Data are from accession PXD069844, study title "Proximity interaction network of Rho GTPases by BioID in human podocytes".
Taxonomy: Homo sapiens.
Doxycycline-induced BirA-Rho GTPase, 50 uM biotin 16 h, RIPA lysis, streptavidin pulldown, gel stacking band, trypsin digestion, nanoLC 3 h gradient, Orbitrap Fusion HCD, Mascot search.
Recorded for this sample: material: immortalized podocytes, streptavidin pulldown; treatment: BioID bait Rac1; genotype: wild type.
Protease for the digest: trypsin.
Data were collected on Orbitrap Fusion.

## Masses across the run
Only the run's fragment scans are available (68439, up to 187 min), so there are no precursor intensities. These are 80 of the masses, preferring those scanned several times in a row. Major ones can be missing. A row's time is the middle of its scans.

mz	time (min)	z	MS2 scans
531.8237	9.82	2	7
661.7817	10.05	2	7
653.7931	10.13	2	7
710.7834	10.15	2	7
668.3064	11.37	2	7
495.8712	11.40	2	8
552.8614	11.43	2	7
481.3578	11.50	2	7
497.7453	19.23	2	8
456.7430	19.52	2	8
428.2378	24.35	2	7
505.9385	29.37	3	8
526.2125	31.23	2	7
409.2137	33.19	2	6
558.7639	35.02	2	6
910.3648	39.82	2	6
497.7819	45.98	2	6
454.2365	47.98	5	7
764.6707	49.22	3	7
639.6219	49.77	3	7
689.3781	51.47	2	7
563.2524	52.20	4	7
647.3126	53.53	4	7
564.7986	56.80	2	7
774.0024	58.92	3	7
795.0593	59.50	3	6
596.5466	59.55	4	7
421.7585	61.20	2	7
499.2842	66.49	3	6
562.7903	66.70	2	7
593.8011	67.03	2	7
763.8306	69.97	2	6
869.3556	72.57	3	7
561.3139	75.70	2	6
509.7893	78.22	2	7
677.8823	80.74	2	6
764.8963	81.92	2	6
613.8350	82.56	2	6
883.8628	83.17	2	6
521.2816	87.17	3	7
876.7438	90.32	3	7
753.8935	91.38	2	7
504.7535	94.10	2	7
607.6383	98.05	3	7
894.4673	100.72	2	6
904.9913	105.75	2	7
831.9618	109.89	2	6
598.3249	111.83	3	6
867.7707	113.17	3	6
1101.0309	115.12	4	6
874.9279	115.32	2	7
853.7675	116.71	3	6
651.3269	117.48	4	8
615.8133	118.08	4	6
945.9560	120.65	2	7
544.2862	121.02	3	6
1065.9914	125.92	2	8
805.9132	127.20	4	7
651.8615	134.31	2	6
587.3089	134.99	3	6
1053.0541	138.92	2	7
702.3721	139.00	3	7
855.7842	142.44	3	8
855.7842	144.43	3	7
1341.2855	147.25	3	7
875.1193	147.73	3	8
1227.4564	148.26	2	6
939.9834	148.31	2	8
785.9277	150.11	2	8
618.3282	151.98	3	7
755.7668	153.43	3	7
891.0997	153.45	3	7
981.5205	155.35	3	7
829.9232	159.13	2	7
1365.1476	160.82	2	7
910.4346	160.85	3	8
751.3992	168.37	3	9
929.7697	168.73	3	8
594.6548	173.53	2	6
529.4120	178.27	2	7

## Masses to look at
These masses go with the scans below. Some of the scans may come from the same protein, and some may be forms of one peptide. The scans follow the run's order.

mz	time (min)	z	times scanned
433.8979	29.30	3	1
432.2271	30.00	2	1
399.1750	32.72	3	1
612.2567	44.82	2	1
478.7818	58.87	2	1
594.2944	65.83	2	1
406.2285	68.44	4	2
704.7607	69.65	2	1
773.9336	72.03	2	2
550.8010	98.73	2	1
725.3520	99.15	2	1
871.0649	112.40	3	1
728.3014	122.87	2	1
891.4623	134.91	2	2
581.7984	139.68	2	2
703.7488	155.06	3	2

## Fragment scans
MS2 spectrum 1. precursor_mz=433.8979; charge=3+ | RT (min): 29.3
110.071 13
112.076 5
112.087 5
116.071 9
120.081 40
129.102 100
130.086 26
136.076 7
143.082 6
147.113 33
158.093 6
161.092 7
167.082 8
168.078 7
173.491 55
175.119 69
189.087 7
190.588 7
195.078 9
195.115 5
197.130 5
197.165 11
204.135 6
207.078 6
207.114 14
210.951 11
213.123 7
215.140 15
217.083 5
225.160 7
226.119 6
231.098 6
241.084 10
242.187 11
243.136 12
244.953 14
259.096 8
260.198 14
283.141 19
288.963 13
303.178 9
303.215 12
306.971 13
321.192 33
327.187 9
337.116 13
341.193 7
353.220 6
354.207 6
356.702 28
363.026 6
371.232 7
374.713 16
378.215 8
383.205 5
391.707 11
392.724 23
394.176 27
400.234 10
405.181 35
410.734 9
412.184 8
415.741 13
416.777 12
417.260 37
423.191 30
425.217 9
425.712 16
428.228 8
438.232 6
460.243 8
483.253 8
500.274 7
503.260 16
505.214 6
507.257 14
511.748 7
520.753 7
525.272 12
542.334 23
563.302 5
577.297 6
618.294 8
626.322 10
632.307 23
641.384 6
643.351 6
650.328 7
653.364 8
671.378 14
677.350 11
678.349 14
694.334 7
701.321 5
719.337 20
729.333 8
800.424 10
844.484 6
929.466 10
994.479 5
Suggested sequence: KLEEEED[Dehydrated]GKLK
ID confidence: probable, 85%
Other candidates: something else - unlikely, 15%
Annotation:
129.102 y1-H2O
130.086 y1-NH3
147.113 y1
225.160 b2-NH3
242.187 b2
260.198 y2
327.187 y6-H2O++
353.220 b3-H2O
354.207 b3-NH3
371.232 b3
391.707 y7-H2O++
428.228 prec-NH3+++
483.253 b4-NH3
500.274 b4
511.748 b9-H2O++
520.753 b9++
542.334 y5
577.297 b10++
653.364 y6-H2O
671.378 y6
800.424 y7
929.466 y8

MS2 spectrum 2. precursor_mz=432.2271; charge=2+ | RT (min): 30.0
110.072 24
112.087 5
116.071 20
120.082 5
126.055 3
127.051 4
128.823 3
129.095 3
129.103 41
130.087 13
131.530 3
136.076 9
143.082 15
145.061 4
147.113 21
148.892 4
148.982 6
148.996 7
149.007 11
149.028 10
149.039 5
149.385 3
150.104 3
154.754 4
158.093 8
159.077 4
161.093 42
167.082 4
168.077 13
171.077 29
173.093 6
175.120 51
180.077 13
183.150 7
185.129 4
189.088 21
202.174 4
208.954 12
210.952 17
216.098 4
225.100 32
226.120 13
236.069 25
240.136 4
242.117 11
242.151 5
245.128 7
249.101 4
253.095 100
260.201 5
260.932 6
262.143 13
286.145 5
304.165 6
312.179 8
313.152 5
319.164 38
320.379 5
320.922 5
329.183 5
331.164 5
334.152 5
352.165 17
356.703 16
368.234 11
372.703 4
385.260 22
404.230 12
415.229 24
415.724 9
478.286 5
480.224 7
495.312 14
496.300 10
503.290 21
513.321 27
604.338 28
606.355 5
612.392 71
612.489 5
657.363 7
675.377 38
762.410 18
Suggested sequence: TSATALGDK
ID confidence: confident, 99%
Other candidates: none close
Annotation:
129.103 y1-H2O
130.087 y1-NH3
147.113 y1
161.093 a2
171.077 b2-H2O
189.088 b2
242.117 b3-H2O
242.151 int. ALG
262.143 y2
286.145 int. LGD
319.164 y3
329.183 y7-H2O++
331.164 int. SATA
372.703 y8-H2O++
415.229 y4-NH3
503.290 y5
604.338 y6
657.363 y7-H2O
675.377 y7
762.410 y8

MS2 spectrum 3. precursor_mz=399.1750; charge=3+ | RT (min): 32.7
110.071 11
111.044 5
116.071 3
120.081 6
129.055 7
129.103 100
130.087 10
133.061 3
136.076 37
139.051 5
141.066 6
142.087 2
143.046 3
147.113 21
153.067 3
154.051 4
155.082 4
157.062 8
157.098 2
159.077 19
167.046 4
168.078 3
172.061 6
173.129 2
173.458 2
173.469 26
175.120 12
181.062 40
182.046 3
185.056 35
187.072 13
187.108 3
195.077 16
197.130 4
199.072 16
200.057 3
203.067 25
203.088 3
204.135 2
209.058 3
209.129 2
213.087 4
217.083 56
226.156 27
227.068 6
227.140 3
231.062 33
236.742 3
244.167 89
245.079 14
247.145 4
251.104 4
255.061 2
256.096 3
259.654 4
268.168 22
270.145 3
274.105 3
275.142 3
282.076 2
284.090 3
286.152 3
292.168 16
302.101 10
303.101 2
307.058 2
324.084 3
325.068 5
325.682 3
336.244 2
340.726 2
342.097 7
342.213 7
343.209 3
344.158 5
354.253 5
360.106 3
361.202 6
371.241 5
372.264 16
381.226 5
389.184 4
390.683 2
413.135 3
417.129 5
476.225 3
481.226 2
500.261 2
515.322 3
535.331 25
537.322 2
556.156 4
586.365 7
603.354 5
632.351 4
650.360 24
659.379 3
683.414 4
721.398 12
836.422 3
Suggested sequence: DEDDADYKPK
ID confidence: confident, 99%
Other candidates: none close
Annotation:
129.103 y1-H2O
130.087 y1-NH3
136.076 immonium Y
147.113 y1
217.083 a2
226.156 y2-H2O
227.068 b2-H2O
227.140 y2-NH3
244.167 y2
245.079 b2
259.654 y4-NH3++
268.168 y4++
302.101 int. DDA
325.682 y5++
342.097 b3-H2O
354.253 y3-H2O
360.106 b3
361.202 y6++
372.264 y3
417.129 int. DDAD
476.225 y8++
535.331 y4
632.351 y5-H2O
650.360 y5
721.398 y6
836.422 y7

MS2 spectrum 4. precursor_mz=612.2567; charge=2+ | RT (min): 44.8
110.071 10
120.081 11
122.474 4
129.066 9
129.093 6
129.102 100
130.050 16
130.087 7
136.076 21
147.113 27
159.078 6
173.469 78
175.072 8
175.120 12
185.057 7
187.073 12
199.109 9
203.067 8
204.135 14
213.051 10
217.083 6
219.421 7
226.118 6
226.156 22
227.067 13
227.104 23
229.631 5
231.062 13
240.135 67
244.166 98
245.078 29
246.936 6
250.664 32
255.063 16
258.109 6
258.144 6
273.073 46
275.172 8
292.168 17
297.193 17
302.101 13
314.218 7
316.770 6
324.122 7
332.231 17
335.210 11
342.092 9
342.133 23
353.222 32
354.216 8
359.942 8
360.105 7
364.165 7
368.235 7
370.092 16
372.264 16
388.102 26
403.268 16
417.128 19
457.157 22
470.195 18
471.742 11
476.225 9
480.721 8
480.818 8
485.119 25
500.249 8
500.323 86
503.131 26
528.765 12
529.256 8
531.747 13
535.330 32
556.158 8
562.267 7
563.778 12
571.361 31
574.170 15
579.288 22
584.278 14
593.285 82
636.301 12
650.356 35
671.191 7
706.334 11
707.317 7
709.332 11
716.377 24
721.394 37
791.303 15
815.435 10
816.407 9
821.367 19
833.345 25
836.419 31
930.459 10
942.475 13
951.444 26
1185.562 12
Suggested sequence: [Formyl]-DEDDADYKPK
ID confidence: possible, 40%
Other candidates: something else - possible, 60%
Annotation:
129.102 y1-H2O
130.087 y1-NH3
136.076 immonium Y
147.113 y1
226.156 y2-H2O
244.166 y2
245.078 a2
255.063 b2-H2O
273.073 b2
302.101 int. DDA
360.105 a3
370.092 b3-H2O
372.264 y3
388.102 b3
417.128 int. DDAD
476.225 y8++
485.119 b4-H2O
503.131 b4
531.747 y9-H2O++
535.330 y4
556.158 b5-H2O
574.170 b5
650.356 y5
671.191 b6-H2O
721.394 y6
836.419 y7
951.444 y8

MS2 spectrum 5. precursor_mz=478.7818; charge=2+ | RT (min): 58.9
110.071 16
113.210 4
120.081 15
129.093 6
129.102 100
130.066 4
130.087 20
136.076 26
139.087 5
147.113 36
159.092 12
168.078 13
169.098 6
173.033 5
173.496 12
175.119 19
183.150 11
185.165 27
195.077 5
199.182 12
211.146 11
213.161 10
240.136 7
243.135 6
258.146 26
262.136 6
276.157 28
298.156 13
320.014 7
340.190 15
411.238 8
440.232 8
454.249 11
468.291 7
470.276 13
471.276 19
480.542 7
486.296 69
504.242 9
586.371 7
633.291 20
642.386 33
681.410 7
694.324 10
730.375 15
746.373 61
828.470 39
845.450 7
Suggested sequence: KWGVPIEK
ID confidence: confident, 99%
Other candidates: none close
Annotation:
129.102 y1-H2O
130.087 y1-NH3
147.113 y1
159.092 immonium W
258.146 y2-H2O
276.157 y2
298.156 b2-NH3
340.190 int. PIE
440.232 int. WGVP
454.249 b4-NH3
468.291 y4-H2O
470.276 prec-NH3++
471.276 b4
486.296 y4
642.386 y6
681.410 b6
828.470 y7

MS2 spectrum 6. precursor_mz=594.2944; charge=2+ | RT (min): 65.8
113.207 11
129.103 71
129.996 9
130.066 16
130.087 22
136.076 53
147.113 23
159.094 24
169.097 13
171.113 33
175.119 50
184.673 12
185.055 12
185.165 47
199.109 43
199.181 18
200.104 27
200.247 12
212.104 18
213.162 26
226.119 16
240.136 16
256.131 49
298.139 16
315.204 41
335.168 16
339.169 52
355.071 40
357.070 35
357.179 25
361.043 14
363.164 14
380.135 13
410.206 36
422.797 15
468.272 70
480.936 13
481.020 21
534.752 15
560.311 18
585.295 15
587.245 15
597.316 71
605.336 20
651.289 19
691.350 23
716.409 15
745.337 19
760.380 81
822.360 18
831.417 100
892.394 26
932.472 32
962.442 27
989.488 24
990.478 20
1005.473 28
Suggested sequence: [Formyl]-GIGTAYEGHVR
ID confidence: probable, 85%
Other candidates: something else - unlikely, 15%
Annotation:
136.076 immonium Y
171.113 a2
175.119 y1
199.109 b2
256.131 b3
339.169 b4-H2O
357.179 b4
410.206 b5-H2O
468.272 y4
585.295 prec-H2O++
597.316 y5
760.380 y6
831.417 y7
932.472 y8
989.488 y9

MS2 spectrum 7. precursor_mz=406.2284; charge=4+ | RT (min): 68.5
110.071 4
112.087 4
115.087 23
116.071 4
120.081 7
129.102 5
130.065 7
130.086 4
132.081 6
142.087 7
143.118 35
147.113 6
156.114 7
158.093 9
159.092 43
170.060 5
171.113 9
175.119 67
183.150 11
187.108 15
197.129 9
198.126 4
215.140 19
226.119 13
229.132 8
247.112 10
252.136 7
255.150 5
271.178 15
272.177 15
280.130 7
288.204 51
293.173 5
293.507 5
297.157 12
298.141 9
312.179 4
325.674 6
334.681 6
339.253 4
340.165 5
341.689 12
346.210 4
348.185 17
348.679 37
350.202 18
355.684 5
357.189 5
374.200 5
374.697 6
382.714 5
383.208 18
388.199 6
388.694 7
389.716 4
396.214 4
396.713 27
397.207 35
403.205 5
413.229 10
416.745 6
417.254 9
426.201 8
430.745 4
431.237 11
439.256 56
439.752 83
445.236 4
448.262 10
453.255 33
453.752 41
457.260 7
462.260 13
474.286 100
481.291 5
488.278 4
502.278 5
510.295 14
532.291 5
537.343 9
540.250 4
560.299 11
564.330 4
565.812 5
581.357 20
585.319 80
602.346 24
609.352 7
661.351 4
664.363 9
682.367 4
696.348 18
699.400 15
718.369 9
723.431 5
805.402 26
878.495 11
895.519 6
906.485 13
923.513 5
Suggested sequence: QK[Carboxymethyl]QNRPIPQWIR
ID confidence: likely, 75%
Other candidates: something else - unlikely, 25%
Annotation:
112.087 immonium R-NH3
158.093 y1-NH3
159.092 immonium W
175.119 y1
198.126 int. PQ-CO
226.119 int. PQ
229.132 y3-NH3++
271.178 y2-NH3
288.204 y2
297.157 b2-H2O
298.141 b2-NH3
341.689 y5-NH3++
348.185 b5-H2O++
348.679 b5-NH3++
350.202 y5++
357.189 b5++
396.713 b6-H2O++
397.207 b6-NH3++
426.201 b3-NH3
453.255 b7-H2O++
453.752 b7-NH3++
457.260 y3-NH3
462.260 b7++
474.286 y3
481.291 int. NRPI
502.278 b8-NH3++
540.250 b4-NH3
565.812 b9-H2O++
585.319 y4-NH3
602.346 y4
682.367 y5-NH3
696.348 b5-NH3
699.400 y5
895.519 a7
906.485 b7-NH3
923.513 b7

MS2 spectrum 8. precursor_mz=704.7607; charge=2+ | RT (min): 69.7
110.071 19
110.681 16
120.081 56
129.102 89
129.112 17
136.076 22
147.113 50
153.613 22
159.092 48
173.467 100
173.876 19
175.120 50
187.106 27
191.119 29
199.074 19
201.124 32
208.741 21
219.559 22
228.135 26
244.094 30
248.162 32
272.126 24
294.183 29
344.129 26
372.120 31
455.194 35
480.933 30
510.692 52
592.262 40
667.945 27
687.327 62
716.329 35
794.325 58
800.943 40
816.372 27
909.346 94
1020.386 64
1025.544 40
Suggested sequence: [Gln->pyro-Glu]-QC[Carboxymethyl]VQDSDHC[Carboxymethyl]FK
ID confidence: confident, 99%
Other candidates: none close
Annotation:
110.071 immonium H
120.081 immonium F
129.102 y1-H2O
147.113 y1
294.183 y2
344.129 a3
372.120 b3
455.194 y3
510.692 y8-NH3++
592.262 y4
794.325 y6
909.346 y7
1020.386 y8-NH3

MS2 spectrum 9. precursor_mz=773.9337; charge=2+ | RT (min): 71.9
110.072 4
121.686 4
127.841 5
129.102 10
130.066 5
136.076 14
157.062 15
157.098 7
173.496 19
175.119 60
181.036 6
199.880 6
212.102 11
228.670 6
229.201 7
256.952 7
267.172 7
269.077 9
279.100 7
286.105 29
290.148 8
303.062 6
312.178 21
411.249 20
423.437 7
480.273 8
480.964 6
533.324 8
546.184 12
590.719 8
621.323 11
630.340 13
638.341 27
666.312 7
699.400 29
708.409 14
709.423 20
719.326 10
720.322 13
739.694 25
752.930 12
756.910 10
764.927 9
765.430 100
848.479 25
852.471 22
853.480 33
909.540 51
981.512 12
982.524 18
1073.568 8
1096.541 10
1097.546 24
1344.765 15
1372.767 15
Suggested sequence: [Gln->pyro-Glu]-QKQNRPIPQWIR
ID confidence: confident, 99%
Other candidates: none close
Annotation:
175.119 y1
533.324 y8++
621.323 b5-NH3
630.340 b10++
638.341 b5
699.400 y5
764.927 prec-H2O++
765.430 prec-NH3++
848.479 b7
909.540 y7
1344.765 a11
1372.767 b11

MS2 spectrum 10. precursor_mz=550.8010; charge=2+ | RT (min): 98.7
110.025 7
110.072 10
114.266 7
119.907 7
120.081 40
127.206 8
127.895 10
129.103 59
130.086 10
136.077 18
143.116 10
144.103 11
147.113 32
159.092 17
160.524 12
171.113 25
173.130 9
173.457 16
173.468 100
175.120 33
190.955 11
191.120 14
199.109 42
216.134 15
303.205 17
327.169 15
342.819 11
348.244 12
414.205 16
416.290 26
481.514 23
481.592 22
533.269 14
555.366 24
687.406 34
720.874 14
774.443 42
Suggested sequence: [Formyl]-GLQSGVDIGVK
ID confidence: probable, 85%
Other candidates: something else - unlikely, 15%
Annotation:
129.103 y1-H2O
130.086 y1-NH3
147.113 y1
171.113 a2
199.109 b2
303.205 y3
327.169 b3
414.205 b4
416.290 y4
687.406 y7
774.443 y8

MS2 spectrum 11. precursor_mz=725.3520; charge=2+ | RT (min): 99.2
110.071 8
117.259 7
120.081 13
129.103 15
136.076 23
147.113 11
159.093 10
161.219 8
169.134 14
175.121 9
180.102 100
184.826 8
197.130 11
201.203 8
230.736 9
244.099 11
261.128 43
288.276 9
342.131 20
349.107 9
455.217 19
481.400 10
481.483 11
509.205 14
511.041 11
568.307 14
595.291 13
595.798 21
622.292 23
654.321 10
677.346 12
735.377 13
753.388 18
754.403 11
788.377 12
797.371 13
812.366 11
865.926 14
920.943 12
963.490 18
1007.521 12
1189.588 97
Suggested sequence: IM[Oxidation]PEDIIINC[Carboxymethyl]SK
ID confidence: confident, 99%
Other candidates: none close
Annotation:
129.103 y1-H2O
147.113 y1
197.130 b2-CH4SO
261.128 b2
342.131 int. PED
455.217 int. PEDI
509.205 y4
595.291 y10++
622.292 y5
735.377 y6
963.490 y8
1189.588 y10

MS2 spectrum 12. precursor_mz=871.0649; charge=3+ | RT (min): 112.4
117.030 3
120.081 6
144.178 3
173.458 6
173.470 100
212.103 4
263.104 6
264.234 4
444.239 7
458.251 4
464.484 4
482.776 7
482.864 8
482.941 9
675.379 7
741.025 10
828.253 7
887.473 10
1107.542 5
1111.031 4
Suggested sequence: no confident match

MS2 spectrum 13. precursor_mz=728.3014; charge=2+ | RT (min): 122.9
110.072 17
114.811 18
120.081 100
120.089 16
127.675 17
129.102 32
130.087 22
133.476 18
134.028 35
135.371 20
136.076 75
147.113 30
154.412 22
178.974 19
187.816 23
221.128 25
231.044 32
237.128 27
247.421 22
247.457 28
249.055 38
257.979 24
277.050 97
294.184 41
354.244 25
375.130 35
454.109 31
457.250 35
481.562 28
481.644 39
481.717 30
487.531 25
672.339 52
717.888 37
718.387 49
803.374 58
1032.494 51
Suggested sequence: C[Carboxymethyl]DFTQMSQYFK
ID confidence: confident, 99%
Other candidates: none close
Annotation:
120.081 immonium F
129.102 y1-H2O
130.087 y1-NH3
134.028 a1
136.076 immonium Y
147.113 y1
249.055 a2
277.050 b2
294.184 y2
457.250 y3
672.339 y5
803.374 y6
1032.494 y8

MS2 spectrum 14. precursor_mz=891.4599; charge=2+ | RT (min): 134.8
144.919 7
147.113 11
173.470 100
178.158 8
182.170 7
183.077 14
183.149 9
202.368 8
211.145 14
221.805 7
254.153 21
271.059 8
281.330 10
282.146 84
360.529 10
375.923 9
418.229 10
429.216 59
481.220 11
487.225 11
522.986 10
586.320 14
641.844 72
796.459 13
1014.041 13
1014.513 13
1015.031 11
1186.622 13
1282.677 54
Suggested sequence: [Formyl]-GPVFAPPYEPLPENVK
ID confidence: possible, 40%
Other candidates: something else - possible, 60%
Annotation:
147.113 y1
183.077 b2
183.149 int. PL-CO
211.145 int. PL
254.153 a3
282.146 b3
429.216 b4
586.320 y5
641.844 y11++
796.459 y7
1282.677 y11

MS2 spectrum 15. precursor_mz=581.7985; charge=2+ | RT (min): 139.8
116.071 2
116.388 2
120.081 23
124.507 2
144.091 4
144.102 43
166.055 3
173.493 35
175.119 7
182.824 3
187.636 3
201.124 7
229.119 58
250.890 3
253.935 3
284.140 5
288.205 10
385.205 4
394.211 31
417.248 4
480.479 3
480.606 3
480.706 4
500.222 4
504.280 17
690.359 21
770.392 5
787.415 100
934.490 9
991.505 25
Suggested sequence: unidentified

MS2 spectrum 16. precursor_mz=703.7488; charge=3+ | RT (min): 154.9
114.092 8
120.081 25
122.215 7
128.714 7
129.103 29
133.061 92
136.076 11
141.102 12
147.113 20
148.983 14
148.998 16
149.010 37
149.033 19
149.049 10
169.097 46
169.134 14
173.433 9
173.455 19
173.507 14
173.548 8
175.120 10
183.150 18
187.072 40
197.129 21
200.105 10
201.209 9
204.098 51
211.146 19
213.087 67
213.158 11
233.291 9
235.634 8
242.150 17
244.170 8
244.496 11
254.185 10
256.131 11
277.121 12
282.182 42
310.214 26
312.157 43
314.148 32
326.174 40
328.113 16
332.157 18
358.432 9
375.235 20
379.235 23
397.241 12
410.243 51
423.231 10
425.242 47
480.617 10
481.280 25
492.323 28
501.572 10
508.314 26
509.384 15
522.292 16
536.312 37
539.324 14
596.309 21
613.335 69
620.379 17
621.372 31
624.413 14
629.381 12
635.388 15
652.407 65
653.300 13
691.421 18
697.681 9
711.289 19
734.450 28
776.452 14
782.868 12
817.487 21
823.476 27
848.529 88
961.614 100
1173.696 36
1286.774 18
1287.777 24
Suggested sequence: KVPDVLPVLPDLPLPAIQAN
ID confidence: confident, 99%
Other candidates: none close
Annotation:
133.061 y1
187.072 y2-NH3
204.098 y2
211.146 b2-NH3
282.182 int. LPA
310.214 int. VLP
312.157 int. VPD
314.148 y3-H2O
326.174 int. LPD
332.157 y3
375.235 b7++
379.235 int. PLPA
410.243 int. PAIQ
423.231 b4-NH3
425.242 int. PDVL
481.280 int. PAIQA
492.323 int. PLPAI
522.292 b5-NH3
536.312 int. PDLPL
539.324 b5
596.309 y6-NH3
613.335 y6
620.379 int. PLPAIQ
624.413 a6
635.388 b6-NH3
652.407 b6
823.476 y8
848.529 b8
961.614 b9
1173.696 b11
1286.774 b12
1287.777 b12 13C

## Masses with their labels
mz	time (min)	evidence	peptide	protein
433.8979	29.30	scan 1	KLEEEED[Dehydrated]GKLK	TOP1
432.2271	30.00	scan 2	TSATALGDK	ELOA
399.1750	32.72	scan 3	DEDDADYKPK	TOP1
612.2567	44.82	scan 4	[Formyl]-DEDDADYKPK (only a guess)	TOP1, if the peptide is right
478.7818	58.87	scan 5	KWGVPIEK	TOP1
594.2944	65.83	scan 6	[Formyl]-GIGTAYEGHVR	CDC42BPA
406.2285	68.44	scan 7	QK[Carboxymethyl]QNRPIPQWIR (uncertain)	RPL39 (or a close relative), if the peptide is right
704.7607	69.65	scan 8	[Gln->pyro-Glu]-QC[Carboxymethyl]VQDSDHC[Carboxymethyl]FK	NOTCH2
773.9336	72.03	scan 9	[Gln->pyro-Glu]-QKQNRPIPQWIR	RPL39 (or a close relative)
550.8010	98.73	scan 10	[Formyl]-GLQSGVDIGVK	CNN2
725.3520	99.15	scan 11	IM[Oxidation]PEDIIINC[Carboxymethyl]SK	TOP1
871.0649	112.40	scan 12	unknown	-
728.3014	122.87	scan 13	C[Carboxymethyl]DFTQMSQYFK	TOP1
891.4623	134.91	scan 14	[Formyl]-GPVFAPPYEPLPENVK (only a guess)	TOP1, if the peptide is right
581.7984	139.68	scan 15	unknown	-
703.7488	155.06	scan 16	KVPDVLPVLPDLPLPAIQAN	ELOA

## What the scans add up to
- Scans 1, 3, 5, 11 and 13: 5 peptides of DNA topoisomerase 1 (TOP1, P11387). These scans cover residues 141-150, 164-174, 300-310, 377-388 and 735-742 of its 765 residues. Scans 4 and 14 may belong here too.
- Scans 2 and 16: 2 peptides of Elongin-A (ELOA, Q14241). These scans cover residues 426-434 and 475-494 of its 772 residues.